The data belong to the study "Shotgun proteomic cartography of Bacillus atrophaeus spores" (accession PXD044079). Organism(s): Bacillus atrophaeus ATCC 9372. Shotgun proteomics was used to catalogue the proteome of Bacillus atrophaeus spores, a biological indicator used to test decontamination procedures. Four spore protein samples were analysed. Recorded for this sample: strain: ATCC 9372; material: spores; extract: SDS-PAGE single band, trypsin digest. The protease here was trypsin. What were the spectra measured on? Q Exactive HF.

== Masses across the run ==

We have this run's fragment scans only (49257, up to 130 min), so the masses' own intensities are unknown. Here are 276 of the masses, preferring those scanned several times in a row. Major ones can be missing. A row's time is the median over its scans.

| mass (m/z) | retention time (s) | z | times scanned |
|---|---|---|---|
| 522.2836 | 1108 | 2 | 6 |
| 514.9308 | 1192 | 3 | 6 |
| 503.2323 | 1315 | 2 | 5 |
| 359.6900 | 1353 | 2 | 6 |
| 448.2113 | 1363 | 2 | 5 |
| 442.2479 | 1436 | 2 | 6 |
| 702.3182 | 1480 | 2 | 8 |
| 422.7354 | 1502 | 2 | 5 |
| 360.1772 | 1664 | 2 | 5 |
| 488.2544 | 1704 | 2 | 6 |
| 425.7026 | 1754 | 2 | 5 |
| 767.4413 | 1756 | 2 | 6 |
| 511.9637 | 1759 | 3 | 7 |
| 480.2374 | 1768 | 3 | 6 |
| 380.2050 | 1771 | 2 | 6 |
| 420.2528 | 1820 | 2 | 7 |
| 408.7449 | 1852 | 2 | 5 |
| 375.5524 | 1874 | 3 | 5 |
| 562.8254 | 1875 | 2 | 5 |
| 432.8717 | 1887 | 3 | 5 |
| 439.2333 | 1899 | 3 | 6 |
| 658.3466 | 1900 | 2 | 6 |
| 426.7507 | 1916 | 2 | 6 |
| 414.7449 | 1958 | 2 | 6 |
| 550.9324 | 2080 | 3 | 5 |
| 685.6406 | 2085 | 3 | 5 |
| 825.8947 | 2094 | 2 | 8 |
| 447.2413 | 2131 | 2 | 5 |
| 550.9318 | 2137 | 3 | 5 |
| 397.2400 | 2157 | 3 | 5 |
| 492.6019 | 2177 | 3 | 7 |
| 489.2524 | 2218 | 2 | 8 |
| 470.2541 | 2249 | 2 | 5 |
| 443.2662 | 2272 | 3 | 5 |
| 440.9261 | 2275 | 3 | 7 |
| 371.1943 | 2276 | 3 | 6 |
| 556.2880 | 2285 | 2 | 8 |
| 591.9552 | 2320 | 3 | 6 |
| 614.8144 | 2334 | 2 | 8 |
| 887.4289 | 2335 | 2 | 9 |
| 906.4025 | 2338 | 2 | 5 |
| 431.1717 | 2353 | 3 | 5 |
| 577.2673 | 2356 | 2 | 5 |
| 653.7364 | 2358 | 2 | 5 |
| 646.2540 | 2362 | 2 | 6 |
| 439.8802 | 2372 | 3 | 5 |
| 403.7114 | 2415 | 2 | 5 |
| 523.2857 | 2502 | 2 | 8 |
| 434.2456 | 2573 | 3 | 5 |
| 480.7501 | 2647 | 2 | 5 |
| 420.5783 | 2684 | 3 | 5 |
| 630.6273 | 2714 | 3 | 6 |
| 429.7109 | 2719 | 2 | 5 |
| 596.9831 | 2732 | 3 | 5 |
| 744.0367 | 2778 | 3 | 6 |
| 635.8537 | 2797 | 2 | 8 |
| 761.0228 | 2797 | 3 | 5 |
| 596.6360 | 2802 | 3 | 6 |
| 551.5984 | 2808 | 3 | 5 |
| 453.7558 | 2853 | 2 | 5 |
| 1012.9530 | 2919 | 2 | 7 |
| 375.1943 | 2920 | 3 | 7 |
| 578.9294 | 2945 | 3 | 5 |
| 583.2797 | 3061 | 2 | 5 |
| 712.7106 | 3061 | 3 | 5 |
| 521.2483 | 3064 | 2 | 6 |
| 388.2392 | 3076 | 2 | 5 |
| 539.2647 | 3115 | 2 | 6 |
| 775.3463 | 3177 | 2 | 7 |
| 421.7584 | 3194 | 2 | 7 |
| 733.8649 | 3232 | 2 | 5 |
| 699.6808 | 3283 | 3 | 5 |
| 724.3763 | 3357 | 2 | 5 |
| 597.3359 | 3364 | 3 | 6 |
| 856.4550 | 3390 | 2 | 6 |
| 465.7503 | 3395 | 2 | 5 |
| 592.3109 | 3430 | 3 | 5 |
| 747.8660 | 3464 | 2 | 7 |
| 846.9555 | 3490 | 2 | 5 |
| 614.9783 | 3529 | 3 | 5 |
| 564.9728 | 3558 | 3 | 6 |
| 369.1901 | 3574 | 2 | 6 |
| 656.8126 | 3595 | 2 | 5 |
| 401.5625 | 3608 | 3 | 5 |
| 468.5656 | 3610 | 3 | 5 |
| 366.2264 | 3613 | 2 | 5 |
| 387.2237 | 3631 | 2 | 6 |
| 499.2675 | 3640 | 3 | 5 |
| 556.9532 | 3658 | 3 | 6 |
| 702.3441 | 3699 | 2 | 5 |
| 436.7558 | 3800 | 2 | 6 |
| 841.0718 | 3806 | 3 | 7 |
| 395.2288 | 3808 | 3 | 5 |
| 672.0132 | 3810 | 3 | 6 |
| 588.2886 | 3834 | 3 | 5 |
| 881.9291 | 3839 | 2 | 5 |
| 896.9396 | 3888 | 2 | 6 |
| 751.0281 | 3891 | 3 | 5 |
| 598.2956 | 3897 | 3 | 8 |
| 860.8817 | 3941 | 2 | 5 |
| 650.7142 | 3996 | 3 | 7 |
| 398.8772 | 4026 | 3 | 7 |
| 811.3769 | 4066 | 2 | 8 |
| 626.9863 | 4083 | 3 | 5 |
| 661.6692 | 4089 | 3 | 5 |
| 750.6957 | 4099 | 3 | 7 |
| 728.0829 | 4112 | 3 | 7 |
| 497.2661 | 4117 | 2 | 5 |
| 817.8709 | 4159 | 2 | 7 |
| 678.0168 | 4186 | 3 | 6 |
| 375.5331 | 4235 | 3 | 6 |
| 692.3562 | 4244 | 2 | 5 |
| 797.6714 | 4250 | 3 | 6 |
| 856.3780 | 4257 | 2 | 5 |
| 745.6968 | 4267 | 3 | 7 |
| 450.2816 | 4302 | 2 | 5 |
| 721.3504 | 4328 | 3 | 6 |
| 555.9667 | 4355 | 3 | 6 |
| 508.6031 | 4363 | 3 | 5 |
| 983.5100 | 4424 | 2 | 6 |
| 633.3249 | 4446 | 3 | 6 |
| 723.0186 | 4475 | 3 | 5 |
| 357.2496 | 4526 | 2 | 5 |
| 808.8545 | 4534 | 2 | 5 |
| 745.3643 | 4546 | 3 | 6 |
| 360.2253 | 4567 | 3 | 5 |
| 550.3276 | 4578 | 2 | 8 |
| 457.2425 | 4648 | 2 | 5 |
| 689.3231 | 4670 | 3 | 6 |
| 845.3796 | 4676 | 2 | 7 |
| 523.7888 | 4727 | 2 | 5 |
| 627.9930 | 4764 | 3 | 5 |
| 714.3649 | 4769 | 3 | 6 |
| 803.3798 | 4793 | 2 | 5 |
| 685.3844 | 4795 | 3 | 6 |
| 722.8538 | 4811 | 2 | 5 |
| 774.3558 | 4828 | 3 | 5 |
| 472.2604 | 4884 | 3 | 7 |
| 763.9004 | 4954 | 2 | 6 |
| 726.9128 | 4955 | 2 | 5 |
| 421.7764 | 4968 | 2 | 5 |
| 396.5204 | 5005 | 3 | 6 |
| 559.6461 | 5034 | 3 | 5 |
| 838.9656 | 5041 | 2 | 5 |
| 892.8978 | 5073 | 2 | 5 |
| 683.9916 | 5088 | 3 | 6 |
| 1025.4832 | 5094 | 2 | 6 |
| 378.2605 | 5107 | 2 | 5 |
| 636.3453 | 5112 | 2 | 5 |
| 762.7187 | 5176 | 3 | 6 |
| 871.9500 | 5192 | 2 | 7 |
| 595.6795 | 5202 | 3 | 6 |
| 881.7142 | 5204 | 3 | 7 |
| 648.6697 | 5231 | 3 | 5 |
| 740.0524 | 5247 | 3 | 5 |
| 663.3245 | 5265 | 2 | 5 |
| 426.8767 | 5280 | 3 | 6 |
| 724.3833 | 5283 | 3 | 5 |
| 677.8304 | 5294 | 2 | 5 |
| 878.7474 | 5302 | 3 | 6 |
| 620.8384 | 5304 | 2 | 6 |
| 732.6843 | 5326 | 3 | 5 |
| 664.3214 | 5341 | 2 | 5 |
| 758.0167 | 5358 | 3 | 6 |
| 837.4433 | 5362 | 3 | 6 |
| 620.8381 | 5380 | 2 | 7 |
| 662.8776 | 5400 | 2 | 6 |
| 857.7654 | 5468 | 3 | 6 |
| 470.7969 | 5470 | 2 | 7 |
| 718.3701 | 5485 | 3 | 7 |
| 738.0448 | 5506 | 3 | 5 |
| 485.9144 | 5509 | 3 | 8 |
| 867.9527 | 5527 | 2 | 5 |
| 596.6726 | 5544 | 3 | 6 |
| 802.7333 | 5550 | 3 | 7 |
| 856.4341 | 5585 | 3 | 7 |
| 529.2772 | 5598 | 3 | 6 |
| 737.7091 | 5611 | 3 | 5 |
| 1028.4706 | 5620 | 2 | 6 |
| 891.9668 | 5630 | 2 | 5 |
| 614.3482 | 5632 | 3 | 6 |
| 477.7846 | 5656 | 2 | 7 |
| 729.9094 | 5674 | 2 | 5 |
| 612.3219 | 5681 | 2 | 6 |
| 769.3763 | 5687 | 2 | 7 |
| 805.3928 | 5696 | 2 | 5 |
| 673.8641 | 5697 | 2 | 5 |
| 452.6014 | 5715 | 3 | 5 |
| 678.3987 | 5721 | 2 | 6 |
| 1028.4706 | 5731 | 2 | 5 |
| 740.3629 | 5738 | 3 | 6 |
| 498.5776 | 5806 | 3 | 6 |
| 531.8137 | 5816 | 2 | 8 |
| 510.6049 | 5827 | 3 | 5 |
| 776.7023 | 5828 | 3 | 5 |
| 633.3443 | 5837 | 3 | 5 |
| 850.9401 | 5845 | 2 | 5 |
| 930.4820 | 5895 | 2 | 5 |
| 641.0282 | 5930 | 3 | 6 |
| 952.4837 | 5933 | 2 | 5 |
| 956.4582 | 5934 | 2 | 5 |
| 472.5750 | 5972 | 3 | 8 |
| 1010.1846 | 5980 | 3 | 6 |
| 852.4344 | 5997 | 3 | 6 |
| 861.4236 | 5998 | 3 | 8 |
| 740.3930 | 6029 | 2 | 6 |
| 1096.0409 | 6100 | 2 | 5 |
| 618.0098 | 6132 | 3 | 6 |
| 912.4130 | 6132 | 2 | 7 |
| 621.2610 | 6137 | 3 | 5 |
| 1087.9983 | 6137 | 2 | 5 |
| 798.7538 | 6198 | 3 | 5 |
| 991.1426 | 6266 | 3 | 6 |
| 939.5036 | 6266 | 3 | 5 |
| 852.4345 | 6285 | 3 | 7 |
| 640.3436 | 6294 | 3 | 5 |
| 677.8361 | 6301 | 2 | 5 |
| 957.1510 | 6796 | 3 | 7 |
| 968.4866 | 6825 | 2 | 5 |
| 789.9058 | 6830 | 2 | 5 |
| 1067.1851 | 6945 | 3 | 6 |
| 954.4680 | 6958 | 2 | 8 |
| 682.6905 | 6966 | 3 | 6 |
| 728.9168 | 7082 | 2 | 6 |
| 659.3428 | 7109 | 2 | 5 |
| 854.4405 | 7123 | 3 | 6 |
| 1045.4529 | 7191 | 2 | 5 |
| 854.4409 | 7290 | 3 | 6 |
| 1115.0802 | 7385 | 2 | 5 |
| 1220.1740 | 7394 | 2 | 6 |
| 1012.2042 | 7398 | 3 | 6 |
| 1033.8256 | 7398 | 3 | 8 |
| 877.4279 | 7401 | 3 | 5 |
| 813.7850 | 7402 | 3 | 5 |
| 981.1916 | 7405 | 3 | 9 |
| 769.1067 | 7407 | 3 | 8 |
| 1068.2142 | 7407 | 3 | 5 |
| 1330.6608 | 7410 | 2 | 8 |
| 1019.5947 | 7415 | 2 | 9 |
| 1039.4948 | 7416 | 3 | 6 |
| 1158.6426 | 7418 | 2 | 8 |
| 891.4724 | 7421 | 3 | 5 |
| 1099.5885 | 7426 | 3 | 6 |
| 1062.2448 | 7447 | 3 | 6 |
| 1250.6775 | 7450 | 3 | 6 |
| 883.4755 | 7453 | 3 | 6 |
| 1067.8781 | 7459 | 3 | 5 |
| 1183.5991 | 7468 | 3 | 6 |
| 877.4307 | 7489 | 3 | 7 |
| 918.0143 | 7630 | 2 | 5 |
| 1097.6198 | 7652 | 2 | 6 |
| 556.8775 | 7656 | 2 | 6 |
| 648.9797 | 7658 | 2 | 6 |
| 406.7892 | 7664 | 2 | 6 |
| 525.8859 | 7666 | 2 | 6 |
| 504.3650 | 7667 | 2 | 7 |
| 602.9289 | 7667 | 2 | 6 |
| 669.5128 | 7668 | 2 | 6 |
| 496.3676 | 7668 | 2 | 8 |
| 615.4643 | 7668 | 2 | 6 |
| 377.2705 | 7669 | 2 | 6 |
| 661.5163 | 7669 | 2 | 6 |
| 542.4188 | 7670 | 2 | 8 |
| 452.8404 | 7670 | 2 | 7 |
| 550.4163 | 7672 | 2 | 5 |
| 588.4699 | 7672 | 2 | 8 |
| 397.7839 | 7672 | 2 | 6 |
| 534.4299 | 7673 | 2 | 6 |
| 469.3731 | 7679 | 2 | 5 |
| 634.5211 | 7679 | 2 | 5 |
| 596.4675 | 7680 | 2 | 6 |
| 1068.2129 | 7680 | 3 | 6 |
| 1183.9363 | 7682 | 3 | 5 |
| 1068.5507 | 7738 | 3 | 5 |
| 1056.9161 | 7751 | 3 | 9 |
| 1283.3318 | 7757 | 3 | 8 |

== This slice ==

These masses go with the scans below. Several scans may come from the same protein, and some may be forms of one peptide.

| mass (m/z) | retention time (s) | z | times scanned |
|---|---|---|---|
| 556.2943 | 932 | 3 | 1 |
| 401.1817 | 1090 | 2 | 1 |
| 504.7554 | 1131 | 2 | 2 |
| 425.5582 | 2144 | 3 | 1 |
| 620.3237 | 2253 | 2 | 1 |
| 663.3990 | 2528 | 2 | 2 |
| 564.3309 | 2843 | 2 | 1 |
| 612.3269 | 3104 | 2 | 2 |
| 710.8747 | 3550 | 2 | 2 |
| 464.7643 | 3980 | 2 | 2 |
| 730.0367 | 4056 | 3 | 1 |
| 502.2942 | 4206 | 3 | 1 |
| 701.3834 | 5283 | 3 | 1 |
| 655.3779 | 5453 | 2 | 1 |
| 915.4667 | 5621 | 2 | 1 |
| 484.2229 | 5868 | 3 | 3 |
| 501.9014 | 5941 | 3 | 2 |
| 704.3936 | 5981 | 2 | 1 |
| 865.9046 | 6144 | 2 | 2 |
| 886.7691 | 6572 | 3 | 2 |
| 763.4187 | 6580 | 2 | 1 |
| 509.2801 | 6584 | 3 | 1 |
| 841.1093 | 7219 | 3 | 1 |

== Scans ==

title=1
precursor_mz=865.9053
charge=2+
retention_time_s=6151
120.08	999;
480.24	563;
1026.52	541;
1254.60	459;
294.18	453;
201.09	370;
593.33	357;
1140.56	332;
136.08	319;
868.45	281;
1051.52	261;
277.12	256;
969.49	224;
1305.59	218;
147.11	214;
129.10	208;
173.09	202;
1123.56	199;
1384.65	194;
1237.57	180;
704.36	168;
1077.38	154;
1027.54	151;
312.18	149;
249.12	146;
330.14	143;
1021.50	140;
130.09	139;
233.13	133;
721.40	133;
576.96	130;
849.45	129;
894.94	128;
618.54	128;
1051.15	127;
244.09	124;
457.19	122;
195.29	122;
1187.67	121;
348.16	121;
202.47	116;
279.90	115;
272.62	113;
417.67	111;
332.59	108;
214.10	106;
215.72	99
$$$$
Match: EAFENNGTFQLGEFK
P(correct): 0.99
Runners-up: n/a
Protein: Dipeptidase PepV (BATR1942_12795, A0ABN3ZEQ4)
Marked peaks: 120.08 is Imm-F, 480.24 is y4, 1026.52 is y9, 1254.60 is y11, 294.18 is y2, 201.09 is b2, 593.33 is y5, 1140.56 is y10, 868.45 is y7, 277.12 is int FE, 969.49 is y8, 147.11 is y1, 129.10 is y1-H2O, 173.09 is a2, 1123.56 is y10-NH3, 1237.57 is y11-NH3, 704.36 is y6-NH3, 249.12 is int TF, 330.14 is b3-H2O, 130.09 is y1-NH3, 721.40 is y6, 244.09 is int EN, 348.16 is b3

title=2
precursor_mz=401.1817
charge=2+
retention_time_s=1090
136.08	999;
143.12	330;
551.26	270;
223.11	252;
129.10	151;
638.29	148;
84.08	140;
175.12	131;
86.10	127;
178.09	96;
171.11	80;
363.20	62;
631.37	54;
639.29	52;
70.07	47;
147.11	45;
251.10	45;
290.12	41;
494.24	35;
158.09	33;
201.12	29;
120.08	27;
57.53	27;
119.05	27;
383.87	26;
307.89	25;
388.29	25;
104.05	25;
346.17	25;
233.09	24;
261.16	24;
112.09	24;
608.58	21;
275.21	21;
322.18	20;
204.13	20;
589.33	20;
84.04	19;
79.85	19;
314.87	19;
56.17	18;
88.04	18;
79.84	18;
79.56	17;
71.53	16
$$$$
Match: YSGMTSR
P(correct): 0.99
Runners-up: n/a
Protein: Large ribosomal subunit protein uL23 (rplW, A0ABM5M3R8)
Marked peaks: 136.08 is Imm-Y, 551.26 is y5, 223.11 is a2, 638.29 is y6, 175.12 is y1, 363.20 is y3, 251.10 is b2, 290.12 is b3-H2O, 494.24 is y4, 158.09 is y1-NH3, 104.05 is Imm-M, 346.17 is y3-NH3, 233.09 is b2-H2O, 112.09 is Imm-R-NH3

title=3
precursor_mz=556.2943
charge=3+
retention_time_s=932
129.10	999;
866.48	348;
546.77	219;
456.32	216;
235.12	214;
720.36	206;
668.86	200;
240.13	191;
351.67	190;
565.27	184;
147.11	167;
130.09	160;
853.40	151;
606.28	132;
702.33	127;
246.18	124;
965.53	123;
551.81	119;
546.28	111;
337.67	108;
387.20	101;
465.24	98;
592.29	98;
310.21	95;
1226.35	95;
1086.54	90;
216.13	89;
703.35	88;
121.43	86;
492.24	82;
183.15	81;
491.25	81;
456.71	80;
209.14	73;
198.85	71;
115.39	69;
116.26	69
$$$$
Match: DSKPHHVSADHPLVK
P(correct): 0.99
Runners-up: n/a
Protein: Dipeptidase PepV (BATR1942_12795, A0ABN3ZEQ4)
Marked peaks: 129.10 is y1-H2O, 866.48 is y8, 456.32 is y4, 668.86 is y12++, 351.67 is b6++, 565.27 is b5, 147.11 is y1, 130.09 is y1-NH3, 606.28 is b11++, 702.33 is b6, 246.18 is y2, 965.53 is y9, 551.81 is y10++, 310.21 is int PLV

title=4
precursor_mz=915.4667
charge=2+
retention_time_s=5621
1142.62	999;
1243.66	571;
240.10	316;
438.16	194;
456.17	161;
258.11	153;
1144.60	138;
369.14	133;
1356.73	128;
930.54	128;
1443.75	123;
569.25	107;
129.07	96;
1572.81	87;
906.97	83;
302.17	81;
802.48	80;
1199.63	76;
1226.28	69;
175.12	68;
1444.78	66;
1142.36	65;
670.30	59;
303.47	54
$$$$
Match: EQESITPDQSLLQSVR
P(correct): 0.90
Runners-up: n/a
Protein: Adenine deaminase (ade, A0ABM5LVW2)
Marked peaks: 1142.62 is y10, 1243.66 is y11, 240.10 is b2-H2O, 456.17 is b4-H2O, 258.11 is b2, 369.14 is b3-H2O, 1356.73 is y12, 930.54 is y8, 569.25 is b5-H2O, 1572.81 is y14, 302.17 is int SIT, 802.48 is y7, 175.12 is y1, 670.30 is b6-H2O

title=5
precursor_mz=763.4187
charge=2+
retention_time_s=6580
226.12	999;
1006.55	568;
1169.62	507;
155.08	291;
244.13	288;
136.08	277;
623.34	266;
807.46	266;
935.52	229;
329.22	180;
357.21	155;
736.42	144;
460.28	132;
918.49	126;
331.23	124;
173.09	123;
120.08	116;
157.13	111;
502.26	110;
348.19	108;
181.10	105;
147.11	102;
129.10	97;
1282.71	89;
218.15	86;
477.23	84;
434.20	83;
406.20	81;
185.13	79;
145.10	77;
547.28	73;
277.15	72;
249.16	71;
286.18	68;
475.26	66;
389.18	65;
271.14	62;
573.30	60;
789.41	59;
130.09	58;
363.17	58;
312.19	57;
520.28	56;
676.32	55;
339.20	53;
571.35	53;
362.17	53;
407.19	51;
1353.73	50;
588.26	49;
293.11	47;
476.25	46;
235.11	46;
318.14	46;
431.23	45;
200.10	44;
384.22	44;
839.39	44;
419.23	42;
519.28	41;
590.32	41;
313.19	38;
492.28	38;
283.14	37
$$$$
Match: ATALYAQAIYELAK
P(correct): 0.99
Runners-up: n/a
Protein: Dipeptidase PepV (BATR1942_12795, A0ABN3ZEQ4)
Marked peaks: 226.12 is b3-H2O, 1006.55 is y9, 1169.62 is y10, 155.08 is b2-H2O, 244.13 is b3, 136.08 is Imm-Y, 623.34 is y5, 807.46 is y7, 935.52 is y8, 329.22 is a4, 357.21 is b4, 736.42 is y6, 460.28 is y4, 918.49 is y8-NH3, 331.23 is y3, 173.09 is b2, 157.13 is int AL-CO, 502.26 is b5-H2O, 348.19 is int ALY, 147.11 is y1, 129.10 is y1-H2O, 1282.71 is y11, 218.15 is y2, 477.23 is int AIYE, 434.20 is int YAQA, 406.20 is int IYE, 185.13 is int AL, 145.10 is a2, 277.15 is int LY, 249.16 is int LY-CO, 286.18 is int TAL, 271.14 is int AQA, 573.30 is b6-H2O, 130.09 is y1-NH3, 363.17 is int YAQ, 520.28 is b5, 339.20 is b4-H2O, 1353.73 is y12, 293.11 is int YE, 476.25 is int LYAQ, 235.11 is int YA, 200.10 is int AQ, 384.22 is int AQAI, 419.23 is int ALYA, 519.28 is int IYEL, 313.19 is int QAI, 492.28 is a5

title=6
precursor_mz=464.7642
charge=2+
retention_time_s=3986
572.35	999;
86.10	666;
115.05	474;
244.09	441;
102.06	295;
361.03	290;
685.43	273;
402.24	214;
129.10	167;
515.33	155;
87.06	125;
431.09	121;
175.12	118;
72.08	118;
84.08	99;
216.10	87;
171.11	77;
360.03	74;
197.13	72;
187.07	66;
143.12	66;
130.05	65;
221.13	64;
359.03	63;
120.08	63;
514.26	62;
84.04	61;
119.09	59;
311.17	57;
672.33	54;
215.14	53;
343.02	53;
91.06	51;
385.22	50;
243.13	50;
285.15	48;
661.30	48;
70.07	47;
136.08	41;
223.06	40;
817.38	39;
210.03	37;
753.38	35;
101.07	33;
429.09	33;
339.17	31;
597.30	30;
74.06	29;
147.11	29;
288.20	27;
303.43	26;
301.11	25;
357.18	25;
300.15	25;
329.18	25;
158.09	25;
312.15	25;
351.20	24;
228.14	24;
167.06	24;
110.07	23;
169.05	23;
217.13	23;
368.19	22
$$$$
Match: GGELGINIR
P(correct): 0.99
Runners-up: n/a
Protein: Dipeptidase PepV (BATR1942_12795, A0ABN3ZEQ4)
Marked peaks: 572.35 is y5, 86.10 is Imm-L/I, 115.05 is b2, 244.09 is b3, 102.06 is Imm-E, 685.43 is y6, 402.24 is y3, 515.33 is y4, 87.06 is a2, 175.12 is y1, 216.10 is a3, 187.07 is int GE, 84.04 is Imm-E-H2O, 215.14 is int EL-CO, 385.22 is y3-NH3, 243.13 is int EL, 285.15 is int GIN, 339.17 is b4-H2O, 288.20 is y2, 357.18 is b4, 300.15 is int GEL, 329.18 is a4, 158.09 is y1-NH3, 228.14 is int IN
Another precursor seems to contribute: IGVM[+15.9949]YFGK, 2+, precursor 465.74. Ions: 147.11 is y1, 171.11 is b2, 351.20 is y3, 514.26 is y4, 661.30 is y5, 817.38 is y7

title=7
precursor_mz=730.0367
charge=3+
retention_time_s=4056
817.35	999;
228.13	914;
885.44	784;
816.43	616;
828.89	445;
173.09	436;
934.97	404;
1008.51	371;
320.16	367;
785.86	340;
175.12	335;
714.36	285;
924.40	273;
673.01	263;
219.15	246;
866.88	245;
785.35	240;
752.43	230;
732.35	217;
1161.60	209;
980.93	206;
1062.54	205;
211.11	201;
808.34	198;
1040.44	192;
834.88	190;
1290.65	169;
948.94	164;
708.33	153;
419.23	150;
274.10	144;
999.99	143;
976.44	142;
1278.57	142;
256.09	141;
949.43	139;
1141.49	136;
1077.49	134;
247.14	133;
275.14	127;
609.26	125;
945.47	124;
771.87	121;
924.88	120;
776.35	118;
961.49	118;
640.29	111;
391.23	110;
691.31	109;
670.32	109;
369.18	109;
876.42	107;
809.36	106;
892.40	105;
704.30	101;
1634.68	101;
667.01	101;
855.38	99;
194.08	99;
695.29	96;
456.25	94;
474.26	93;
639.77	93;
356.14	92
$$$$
Match: TAFVLNDHEVTTKEEALDR
P(correct): 0.99
Runners-up: n/a
Protein: Adenine deaminase (ade, A0ABM5LVW2)
Marked peaks: 885.44 is y15++, 828.89 is y14++, 173.09 is b2, 934.97 is y16++, 1008.51 is y17++, 320.16 is b3, 175.12 is y1, 714.36 is y12++, 732.35 is y6, 1161.60 is y10, 1062.54 is y9, 1290.65 is y11, 419.23 is b4, 999.99 is y17-NH3++, 771.87 is y13++, 961.49 is y8, 391.23 is a4, 876.42 is y15-H2O++, 474.26 is y4

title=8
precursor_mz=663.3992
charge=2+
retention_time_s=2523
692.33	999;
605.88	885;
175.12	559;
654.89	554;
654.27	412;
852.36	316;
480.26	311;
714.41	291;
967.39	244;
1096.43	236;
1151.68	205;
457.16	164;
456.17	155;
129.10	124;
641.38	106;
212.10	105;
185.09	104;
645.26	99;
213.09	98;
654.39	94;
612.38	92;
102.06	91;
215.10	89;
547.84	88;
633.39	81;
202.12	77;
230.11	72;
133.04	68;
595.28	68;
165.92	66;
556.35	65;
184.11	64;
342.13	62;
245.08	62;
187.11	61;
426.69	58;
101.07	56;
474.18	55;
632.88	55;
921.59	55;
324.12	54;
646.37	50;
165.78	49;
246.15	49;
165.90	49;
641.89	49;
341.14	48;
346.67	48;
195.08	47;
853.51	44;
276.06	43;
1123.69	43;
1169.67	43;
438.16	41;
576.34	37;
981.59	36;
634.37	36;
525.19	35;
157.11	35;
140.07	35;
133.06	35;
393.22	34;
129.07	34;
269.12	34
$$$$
Match: DVLKRPVITER
P(correct): 0.99
Runners-up: n/a
Protein: Large ribosomal subunit protein uL23 (rplW, A0ABM5M3R8)
Marked peaks: 605.88 is y10++, 175.12 is y1, 654.89 is parent-NH3++, 714.41 is y6, 1151.68 is b10, 654.39 is parent-H2O++, 612.38 is b5, 102.06 is Imm-E, 215.10 is b2, 547.84 is y9-NH3++, 556.35 is y9++, 187.11 is a2, 921.59 is b8, 1123.69 is a10, 576.34 is b10++, 981.59 is y8-NH3, 157.11 is y1-H2O
Another precursor seems to contribute: QTEDC[+57.0215]PDSFAR, 2+, precursor 663.28. Ions: 230.11 is b2, 246.15 is y2, 393.22 is y3, 474.18 is b4, 480.26 is y4, 692.33 is y6, 852.36 is y7, 967.39 is y8, 1096.43 is y9

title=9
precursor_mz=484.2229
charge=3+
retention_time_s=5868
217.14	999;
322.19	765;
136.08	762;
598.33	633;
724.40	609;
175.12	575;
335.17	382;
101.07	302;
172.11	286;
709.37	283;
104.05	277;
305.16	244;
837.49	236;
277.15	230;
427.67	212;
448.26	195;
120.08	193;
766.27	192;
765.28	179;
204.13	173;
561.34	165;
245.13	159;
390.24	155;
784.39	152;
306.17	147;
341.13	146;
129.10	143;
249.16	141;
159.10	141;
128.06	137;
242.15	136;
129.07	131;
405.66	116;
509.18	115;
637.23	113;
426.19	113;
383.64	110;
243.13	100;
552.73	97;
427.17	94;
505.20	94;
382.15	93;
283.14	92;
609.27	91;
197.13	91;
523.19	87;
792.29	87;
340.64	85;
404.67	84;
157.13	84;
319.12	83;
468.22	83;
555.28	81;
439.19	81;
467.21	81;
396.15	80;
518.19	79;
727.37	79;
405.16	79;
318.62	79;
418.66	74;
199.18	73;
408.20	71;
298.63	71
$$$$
Match: unassigned

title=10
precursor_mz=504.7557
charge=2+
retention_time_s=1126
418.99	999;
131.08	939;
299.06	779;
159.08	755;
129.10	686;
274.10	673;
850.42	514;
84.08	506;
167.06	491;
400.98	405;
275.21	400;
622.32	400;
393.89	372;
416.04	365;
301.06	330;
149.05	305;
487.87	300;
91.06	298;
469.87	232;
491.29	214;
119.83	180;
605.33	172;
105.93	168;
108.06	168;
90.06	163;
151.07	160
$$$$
Match: SADLMTDKK
P(correct): 0.99
Runners-up: n/a
Protein: Large ribosomal subunit protein uL23 (rplW, A0ABM5M3R8)
Marked peaks: 131.08 is a2, 159.08 is b2, 129.10 is y1-H2O, 274.10 is b3, 850.42 is y7, 84.08 is Imm-K-NH3, 275.21 is y2, 622.32 is y5, 491.29 is y4

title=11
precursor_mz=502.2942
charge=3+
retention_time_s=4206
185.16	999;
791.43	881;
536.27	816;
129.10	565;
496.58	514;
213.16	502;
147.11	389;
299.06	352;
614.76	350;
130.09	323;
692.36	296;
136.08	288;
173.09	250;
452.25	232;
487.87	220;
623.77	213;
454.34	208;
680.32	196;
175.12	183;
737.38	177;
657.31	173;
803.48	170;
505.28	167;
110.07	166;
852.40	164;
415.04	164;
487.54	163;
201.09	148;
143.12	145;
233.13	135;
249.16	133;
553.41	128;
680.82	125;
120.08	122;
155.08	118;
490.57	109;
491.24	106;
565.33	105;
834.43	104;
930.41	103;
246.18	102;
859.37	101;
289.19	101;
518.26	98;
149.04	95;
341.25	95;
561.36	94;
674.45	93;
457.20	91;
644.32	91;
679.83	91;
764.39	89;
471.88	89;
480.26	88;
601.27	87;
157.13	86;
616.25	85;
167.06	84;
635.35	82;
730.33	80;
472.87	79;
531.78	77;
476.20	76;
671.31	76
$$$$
Match: no peptide assigned

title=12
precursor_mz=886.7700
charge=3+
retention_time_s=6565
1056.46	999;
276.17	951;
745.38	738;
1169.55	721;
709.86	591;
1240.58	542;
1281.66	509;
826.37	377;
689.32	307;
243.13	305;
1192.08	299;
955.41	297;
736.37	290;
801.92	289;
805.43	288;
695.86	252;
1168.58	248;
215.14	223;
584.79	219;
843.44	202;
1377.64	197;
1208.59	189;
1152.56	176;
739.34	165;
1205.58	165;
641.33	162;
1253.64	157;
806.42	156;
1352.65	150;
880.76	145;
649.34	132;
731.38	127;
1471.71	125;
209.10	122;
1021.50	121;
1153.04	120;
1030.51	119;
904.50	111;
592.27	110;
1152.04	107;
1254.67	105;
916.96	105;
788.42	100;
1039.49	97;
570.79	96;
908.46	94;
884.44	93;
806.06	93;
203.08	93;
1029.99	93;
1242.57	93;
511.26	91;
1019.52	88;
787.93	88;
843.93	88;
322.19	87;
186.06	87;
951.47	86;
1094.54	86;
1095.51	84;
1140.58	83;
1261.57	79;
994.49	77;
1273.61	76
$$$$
Match: IELDEAGRHFIHAITESFSNDTR
P(correct): 0.99
Runners-up: n/a
Protein: Dipeptidase PepV (BATR1942_12795, A0ABN3ZEQ4)
Marked peaks: 1056.46 is y9, 276.17 is y2, 745.38 is b13++, 1169.55 is y10, 709.86 is b12++, 1240.58 is y11, 1281.66 is b11, 826.37 is y7, 689.32 is y12++, 243.13 is b2, 955.41 is y8, 736.37 is b13-H2O++, 801.92 is b14++, 1168.58 is b10, 215.14 is a2, 584.79 is b10++, 843.44 is b15-H2O++, 1377.64 is y12, 1208.59 is y21++, 739.34 is y6, 641.33 is b11++, 880.76 is parent-H2O+++, 209.10 is int HA, 1021.50 is b9, 592.27 is y5, 1152.04 is y20++, 916.96 is b16++, 908.46 is b16-NH3++, 884.44 is b8, 806.06 is y21+++, 511.26 is b9++, 843.93 is b15-NH3++, 322.19 is int IHA, 951.47 is b17-H2O++, 1094.54 is y19++, 1140.58 is a10, 994.49 is y17++

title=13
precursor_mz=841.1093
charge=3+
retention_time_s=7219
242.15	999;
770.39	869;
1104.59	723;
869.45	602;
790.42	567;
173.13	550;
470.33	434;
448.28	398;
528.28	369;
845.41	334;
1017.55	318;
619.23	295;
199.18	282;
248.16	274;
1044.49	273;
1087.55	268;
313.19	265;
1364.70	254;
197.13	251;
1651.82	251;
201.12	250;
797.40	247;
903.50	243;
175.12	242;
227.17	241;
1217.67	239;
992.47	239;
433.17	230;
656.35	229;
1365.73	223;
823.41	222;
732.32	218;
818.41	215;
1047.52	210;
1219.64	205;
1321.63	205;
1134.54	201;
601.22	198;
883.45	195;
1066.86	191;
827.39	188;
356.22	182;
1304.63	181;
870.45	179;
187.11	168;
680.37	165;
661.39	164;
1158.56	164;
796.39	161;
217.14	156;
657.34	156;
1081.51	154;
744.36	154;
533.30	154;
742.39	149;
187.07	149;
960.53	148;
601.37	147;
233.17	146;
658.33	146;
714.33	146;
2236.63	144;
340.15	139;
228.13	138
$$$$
Match: GAIAPGYDADLLFISNIENVSITK
P(correct): 0.90
Runners-up: n/a
Protein: Adenine deaminase (ade, A0ABM5LVW2)
Marked peaks: 242.15 is b3, 1104.59 is y10, 790.42 is y7, 448.28 is y4, 1017.55 is y9, 619.23 is int PGYDAD, 248.16 is y2, 1044.49 is b11, 1087.55 is y10-NH3, 313.19 is b4, 903.50 is y8, 1217.67 is y11, 661.39 is y6

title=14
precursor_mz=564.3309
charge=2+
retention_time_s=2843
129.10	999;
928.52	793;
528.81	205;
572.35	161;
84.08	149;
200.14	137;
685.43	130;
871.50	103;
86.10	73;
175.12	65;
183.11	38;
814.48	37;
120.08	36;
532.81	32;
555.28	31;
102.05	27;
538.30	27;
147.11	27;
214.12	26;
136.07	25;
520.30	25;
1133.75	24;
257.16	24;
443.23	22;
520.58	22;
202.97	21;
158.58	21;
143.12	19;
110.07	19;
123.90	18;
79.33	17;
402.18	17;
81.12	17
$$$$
Against scan 6, this peptide measures about 199.13 Da heavier. The peaks in common include that scan's y1, y5 and y6. Moved by the same mass: scan 6's b3 to 443.23 (b5 here).
Match: AKGGELGINIR
P(correct): 0.99
Runners-up: n/a
Protein: Dipeptidase PepV (BATR1942_12795, A0ABN3ZEQ4)
Marked peaks: 928.52 is y9, 528.81 is y10++, 572.35 is y5, 84.08 is Imm-K-NH3, 200.14 is b2, 685.43 is y6, 871.50 is y8, 86.10 is Imm-L/I, 175.12 is y1, 183.11 is b2-NH3, 814.48 is y7, 102.05 is Imm-E, 538.30 is b6-H2O, 520.30 is y10-NH3++, 257.16 is b3, 443.23 is b5

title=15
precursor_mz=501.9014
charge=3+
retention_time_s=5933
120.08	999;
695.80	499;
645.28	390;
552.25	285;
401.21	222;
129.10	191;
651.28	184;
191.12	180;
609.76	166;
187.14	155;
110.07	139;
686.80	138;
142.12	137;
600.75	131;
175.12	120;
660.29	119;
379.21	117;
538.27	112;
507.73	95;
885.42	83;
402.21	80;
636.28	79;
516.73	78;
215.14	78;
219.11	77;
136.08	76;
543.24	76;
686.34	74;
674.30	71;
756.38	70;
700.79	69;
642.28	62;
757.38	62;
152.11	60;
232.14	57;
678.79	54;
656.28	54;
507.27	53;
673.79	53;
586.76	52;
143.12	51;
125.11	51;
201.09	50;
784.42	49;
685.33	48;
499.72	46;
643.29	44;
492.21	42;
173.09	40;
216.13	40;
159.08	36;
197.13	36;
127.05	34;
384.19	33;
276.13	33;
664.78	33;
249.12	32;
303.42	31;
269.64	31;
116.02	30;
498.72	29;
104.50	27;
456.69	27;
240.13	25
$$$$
Match: unidentified

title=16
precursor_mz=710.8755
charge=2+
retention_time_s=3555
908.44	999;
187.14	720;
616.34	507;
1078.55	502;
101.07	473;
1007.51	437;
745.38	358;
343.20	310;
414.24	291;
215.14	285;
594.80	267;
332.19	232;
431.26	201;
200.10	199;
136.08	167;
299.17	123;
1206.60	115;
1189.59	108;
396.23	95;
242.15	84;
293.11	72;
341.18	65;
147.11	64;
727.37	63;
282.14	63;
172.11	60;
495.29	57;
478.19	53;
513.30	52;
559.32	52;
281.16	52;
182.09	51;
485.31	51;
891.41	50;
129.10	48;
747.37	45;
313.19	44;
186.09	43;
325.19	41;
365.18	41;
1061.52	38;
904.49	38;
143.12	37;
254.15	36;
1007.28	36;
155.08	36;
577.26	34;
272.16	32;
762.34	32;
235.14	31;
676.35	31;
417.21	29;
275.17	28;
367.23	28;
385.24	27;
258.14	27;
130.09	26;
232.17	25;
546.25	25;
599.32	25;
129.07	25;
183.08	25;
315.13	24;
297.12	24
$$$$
Match: TLQAVYEGQVGQK
P(correct): 0.99
Runners-up: n/a
Protein: Dipeptidase PepV (BATR1942_12795, A0ABN3ZEQ4)
Marked peaks: 908.44 is y8, 187.14 is a2, 616.34 is y6, 1078.55 is y10, 101.07 is Imm-Q, 1007.51 is y9, 745.38 is y7, 343.20 is b3, 414.24 is b4, 215.14 is b2, 594.80 is y11-H2O++, 332.19 is y3, 431.26 is y4, 200.10 is int QA, 136.08 is Imm-Y, 299.17 is int QAV, 1206.60 is y11, 1189.59 is y11-NH3, 396.23 is b4-H2O, 242.15 is int LQ, 293.11 is int YE, 147.11 is y1, 727.37 is y7-H2O, 172.11 is int QA-CO, 495.29 is b5-H2O, 478.19 is int YEGQ, 513.30 is b5, 559.32 is y5, 485.31 is a5, 891.41 is y8-NH3, 129.10 is y1-H2O, 313.19 is int LQA, 186.09 is int GQ, 325.19 is b3-H2O, 1061.52 is y10-NH3, 275.17 is y2, 258.14 is y2-NH3, 130.09 is y1-NH3, 599.32 is y6-NH3, 315.13 is int EGQ, 297.12 is int EGQ-H2O

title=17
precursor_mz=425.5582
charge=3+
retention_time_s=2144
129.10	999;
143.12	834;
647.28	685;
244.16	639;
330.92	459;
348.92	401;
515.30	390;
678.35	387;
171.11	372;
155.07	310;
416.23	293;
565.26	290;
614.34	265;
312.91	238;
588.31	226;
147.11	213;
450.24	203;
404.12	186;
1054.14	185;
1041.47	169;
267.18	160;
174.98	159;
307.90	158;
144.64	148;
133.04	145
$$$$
Match: GKVMVIC[+57.0215]ENPK
P(correct): 0.99
Runners-up: n/a
Protein: Large ribosomal subunit protein bL36 (rpmJ, A0ABM5M3Q4)
Marked peaks: 129.10 is y1-H2O, 647.28 is y5, 244.16 is y2, 515.30 is b5, 416.23 is b4, 147.11 is y1, 404.12 is int C[+57.0215]EN, 267.18 is b3-H2O, 133.04 is Imm-C(cam)

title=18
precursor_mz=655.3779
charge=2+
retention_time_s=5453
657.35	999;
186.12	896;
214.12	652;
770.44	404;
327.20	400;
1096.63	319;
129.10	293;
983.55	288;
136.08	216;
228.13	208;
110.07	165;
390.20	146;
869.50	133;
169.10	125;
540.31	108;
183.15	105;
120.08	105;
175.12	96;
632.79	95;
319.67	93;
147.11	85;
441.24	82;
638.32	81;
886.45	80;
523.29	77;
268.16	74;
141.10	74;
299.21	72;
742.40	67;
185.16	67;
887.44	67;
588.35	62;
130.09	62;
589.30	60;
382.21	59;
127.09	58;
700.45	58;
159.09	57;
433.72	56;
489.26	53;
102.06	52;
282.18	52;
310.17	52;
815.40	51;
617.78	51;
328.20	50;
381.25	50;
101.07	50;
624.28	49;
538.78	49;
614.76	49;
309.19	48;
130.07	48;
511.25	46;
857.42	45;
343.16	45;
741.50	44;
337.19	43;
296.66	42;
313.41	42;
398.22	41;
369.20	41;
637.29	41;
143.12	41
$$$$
Match: NVLNVLPAVNEK
P(correct): 0.99
Runners-up: n/a
Protein: Adenine deaminase (ade, A0ABM5LVW2)
Marked peaks: 657.35 is y6, 186.12 is a2, 214.12 is b2, 770.44 is y7, 327.20 is b3, 1096.63 is y10, 129.10 is y1-H2O, 983.55 is y9, 228.13 is int LN, 390.20 is y3, 869.50 is y8, 169.10 is int PA, 540.31 is b5, 147.11 is y1, 441.24 is b4, 523.29 is b5-NH3, 268.16 is int PAV, 141.10 is int PA-CO, 299.21 is a3, 130.09 is y1-NH3, 382.21 is int PAVN, 489.26 is y4, 102.06 is Imm-E, 282.18 is int LPA, 310.17 is b3-NH3, 381.25 is int VLPA, 309.19 is b3-H2O

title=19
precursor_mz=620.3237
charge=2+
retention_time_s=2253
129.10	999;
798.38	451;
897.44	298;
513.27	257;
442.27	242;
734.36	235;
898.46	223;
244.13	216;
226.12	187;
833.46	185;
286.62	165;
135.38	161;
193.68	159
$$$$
Match: VDKVNIM[+15.9949]NYK
P(correct): 0.90
Runners-up: n/a
Protein: Large ribosomal subunit protein uL23 (rplW, A0ABM5M3R8)
Marked peaks: 129.10 is y1-H2O, 798.38 is y6, 897.44 is y7, 513.27 is y8++, 442.27 is b4, 833.46 is y7-CH4SO

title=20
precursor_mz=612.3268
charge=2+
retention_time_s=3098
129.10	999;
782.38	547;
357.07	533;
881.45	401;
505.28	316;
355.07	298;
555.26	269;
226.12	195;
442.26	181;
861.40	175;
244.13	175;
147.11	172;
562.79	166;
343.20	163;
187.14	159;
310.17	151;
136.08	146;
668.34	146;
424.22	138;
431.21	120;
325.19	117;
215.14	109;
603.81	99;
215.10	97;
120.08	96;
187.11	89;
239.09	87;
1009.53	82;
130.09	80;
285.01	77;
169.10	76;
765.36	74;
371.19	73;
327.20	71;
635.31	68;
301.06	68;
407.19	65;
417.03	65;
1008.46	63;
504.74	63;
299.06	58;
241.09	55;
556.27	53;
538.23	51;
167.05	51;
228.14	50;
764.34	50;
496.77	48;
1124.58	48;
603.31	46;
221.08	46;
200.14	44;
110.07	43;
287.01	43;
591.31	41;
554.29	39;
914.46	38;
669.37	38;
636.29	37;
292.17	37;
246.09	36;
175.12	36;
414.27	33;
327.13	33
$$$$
Compared with scan 19, this peptide measures about 15.99 Da lighter. The peaks in common include that scan's b4. Moved by the same mass, divided by the ion's charge: that scan's y6 to 782.38, y7 to 881.45, y8++ to 505.28.
Match: VDKVNIMNYK
P(correct): 0.99
Runners-up: n/a
Protein: Large ribosomal subunit protein uL23 (rplW, A0ABM5M3R8)
Marked peaks: 129.10 is y1-H2O, 782.38 is y6, 881.45 is y7, 505.28 is y8++, 555.26 is y4, 442.26 is b4, 244.13 is int DK, 147.11 is y1, 562.79 is y9++, 343.20 is b3, 310.17 is y2, 136.08 is Imm-Y, 668.34 is y5, 424.22 is y3, 325.19 is b3-H2O, 603.81 is parent-NH3++, 215.10 is b2, 187.11 is a2, 130.09 is y1-NH3, 765.36 is y6-NH3, 327.20 is int VNI, 407.19 is y3-NH3, 538.23 is y4-NH3, 228.14 is int NI, 496.77 is y8-NH3++, 1124.58 is y9, 200.14 is int NI-CO, 292.17 is y2-H2O, 246.09 is int MN, 414.27 is a4

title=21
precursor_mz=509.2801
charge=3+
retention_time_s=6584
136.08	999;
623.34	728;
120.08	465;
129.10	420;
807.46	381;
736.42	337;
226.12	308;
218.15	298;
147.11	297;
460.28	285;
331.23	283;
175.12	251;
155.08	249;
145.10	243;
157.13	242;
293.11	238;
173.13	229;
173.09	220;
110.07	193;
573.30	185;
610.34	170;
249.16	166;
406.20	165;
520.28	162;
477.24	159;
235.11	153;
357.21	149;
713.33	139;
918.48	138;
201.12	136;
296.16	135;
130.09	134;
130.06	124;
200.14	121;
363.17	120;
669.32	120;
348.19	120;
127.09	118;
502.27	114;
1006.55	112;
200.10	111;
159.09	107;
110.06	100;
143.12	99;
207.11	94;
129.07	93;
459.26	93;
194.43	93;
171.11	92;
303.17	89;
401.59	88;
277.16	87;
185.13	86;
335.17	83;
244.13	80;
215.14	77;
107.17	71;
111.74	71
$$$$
Same neutral mass as scan 5, in a different charge state and at about the same time. Shared peaks include that scan's y1, y2, y3, y4, y5, y6, y7 and y9.
Match: ATALYAQAIYELAK
P(correct): 0.99
Runners-up: n/a
Protein: Dipeptidase PepV (BATR1942_12795, A0ABN3ZEQ4)
Marked peaks: 136.08 is Imm-Y, 623.34 is y5, 129.10 is y1-H2O, 807.46 is y7, 736.42 is y6, 226.12 is b3-H2O, 218.15 is y2, 147.11 is y1, 460.28 is y4, 331.23 is y3, 155.08 is b2-H2O, 145.10 is a2, 157.13 is int AL-CO, 293.11 is int YE, 173.09 is b2, 573.30 is b6-H2O, 249.16 is int LY-CO, 406.20 is int IYE, 520.28 is b5, 477.24 is int AIYE, 235.11 is int YA, 357.21 is b4, 918.48 is y8-NH3, 201.12 is y2-NH3, 130.09 is y1-NH3, 200.14 is y2-H2O, 363.17 is int YAQ, 348.19 is int ALY, 502.27 is b5-H2O, 1006.55 is y9, 200.10 is int AQ, 207.11 is int YA-CO, 459.26 is y8-H2O++, 277.16 is int LY, 185.13 is int AL, 244.13 is b3

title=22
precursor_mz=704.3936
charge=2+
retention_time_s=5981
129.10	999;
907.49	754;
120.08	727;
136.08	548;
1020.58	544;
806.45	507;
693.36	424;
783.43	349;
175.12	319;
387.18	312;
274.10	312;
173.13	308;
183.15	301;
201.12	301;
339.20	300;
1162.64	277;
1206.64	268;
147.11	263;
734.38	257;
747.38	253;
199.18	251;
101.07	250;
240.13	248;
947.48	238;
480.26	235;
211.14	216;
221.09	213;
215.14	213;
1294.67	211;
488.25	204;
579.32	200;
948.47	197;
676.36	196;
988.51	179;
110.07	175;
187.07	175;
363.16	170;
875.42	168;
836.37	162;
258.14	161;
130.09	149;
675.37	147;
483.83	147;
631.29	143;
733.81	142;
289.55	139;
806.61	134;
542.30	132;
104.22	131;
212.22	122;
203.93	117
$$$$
Match: ISGELTLNVGTFR as its M+1 isotope
P(correct): 0.90
Runners-up: n/a
Protein: Dipeptidase PepV (BATR1942_12795, A0ABN3ZEQ4)
Marked peaks: 907.49 is y8, 120.08 is Imm-F, 1020.58 is y9, 806.45 is y7, 693.36 is y6, 175.12 is y1, 387.18 is b4, 274.10 is int SGE, 173.13 is a2, 201.12 is b2, 1206.64 is y11, 240.13 is b3-H2O, 480.26 is y4, 579.32 is y5, 258.14 is b3

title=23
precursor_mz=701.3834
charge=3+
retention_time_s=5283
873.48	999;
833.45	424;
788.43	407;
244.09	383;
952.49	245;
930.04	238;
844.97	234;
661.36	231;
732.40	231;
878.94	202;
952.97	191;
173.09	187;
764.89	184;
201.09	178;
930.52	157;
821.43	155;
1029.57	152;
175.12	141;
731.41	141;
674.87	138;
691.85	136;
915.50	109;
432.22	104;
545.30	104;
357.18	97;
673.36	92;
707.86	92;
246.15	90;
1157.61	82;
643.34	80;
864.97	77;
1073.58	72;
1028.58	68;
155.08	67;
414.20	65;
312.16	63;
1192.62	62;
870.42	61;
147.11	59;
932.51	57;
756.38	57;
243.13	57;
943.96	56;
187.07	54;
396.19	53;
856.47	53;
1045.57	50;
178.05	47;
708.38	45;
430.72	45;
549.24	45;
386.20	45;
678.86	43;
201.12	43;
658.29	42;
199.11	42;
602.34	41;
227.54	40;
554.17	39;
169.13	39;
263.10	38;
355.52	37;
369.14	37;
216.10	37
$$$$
Relative to scan 6, the neutral mass is about 1173.61 Da heavier. Shared peaks include scan 6's b3, b4 and y1.
Match: GGELGINIRYPVTAGSQTIR
P(correct): 0.99
Runners-up: n/a
Protein: Dipeptidase PepV (BATR1942_12795, A0ABN3ZEQ4)
Marked peaks: 873.48 is y16++, 833.45 is y8, 788.43 is y14++, 244.09 is b3, 844.97 is y15++, 661.36 is y6, 732.40 is y7, 173.09 is int TA, 1029.57 is y10, 175.12 is y1, 731.41 is y13++, 674.87 is y12++, 357.18 is b4, 864.97 is y16-NH3++, 1073.58 is b10, 155.08 is int TA-H2O, 414.20 is b5, 1192.62 is y11, 932.51 is y9, 243.13 is int EL, 187.07 is int GE, 396.19 is b5-H2O, 1045.57 is a10, 386.20 is a5, 201.12 is int VT, 216.10 is a3
Another precursor seems to contribute: AEFDLNEQEINKQLGEAR, 3+, precursor 702.01. Ions: 201.09 is b2, 246.15 is y2, 432.22 is y4, 673.36 is y6, 915.50 is y8, 1028.58 is y9

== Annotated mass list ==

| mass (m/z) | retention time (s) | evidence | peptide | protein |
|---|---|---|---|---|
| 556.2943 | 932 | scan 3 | DSKPHHVSADHPLVK | Dipeptidase PepV (A0ABN3ZEQ4) |
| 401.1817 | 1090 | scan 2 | YSGMTSR | rplW |
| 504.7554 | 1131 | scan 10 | SADLMTDKK | rplW |
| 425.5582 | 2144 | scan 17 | GKVMVIC[+57.0215]ENPK | rpmJ |
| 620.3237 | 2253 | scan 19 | VDKVNIM[+15.9949]NYK | rplW |
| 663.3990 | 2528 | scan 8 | DVLKRPVITER | rplW |
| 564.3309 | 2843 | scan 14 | AKGGELGINIR | Dipeptidase PepV (A0ABN3ZEQ4) |
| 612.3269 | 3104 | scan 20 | VDKVNIMNYK | rplW |
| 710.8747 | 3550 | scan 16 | TLQAVYEGQVGQK | Dipeptidase PepV (A0ABN3ZEQ4) |
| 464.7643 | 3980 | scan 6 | GGELGINIR | Dipeptidase PepV (A0ABN3ZEQ4) |
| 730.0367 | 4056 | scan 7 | TAFVLNDHEVTTKEEALDR | ade |
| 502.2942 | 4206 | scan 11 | not assigned | - |
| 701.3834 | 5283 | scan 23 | GGELGINIRYPVTAGSQTIR | Dipeptidase PepV (A0ABN3ZEQ4) |
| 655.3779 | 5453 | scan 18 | NVLNVLPAVNEK | ade |
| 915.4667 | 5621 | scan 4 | EQESITPDQSLLQSVR | ade |
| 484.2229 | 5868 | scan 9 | not assigned | - |
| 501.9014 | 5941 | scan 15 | not assigned | - |
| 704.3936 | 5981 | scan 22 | ISGELTLNVGTFR as its M+1 isotope | Dipeptidase PepV (A0ABN3ZEQ4) |
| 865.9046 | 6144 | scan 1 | EAFENNGTFQLGEFK | Dipeptidase PepV (A0ABN3ZEQ4) |
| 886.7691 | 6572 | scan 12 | IELDEAGRHFIHAITESFSNDTR | Dipeptidase PepV (A0ABN3ZEQ4) |
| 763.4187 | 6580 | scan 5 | ATALYAQAIYELAK | Dipeptidase PepV (A0ABN3ZEQ4) |
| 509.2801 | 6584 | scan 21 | ATALYAQAIYELAK | Dipeptidase PepV (A0ABN3ZEQ4) |
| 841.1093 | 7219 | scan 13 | GAIAPGYDADLLFISNIENVSITK | ade |

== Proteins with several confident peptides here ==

- Scans 1, 3, 5, 6, 12, 14, 16, 21, 22 and 23: 9 peptides of Dipeptidase PepV (BATR1942_12795, A0ABN3ZEQ4). These scans cover residues 289-311, 323-335, 339-403 and 450-463 of its 463 residues.
- Scans 2, 8, 10, 19 and 20: 4 peptides of Large ribosomal subunit protein uL23 (rplW, A0ABM5M3R8). These scans cover residues 6-25, 51-60 and 69-75 of its 95 residues.
- Scans 4, 7, 13 and 18: 4 peptides of Adenine deaminase (ade, A0ABM5LVW2). These scans cover residues 214-232, 249-260, 318-341 and 360-375 of its 575 residues.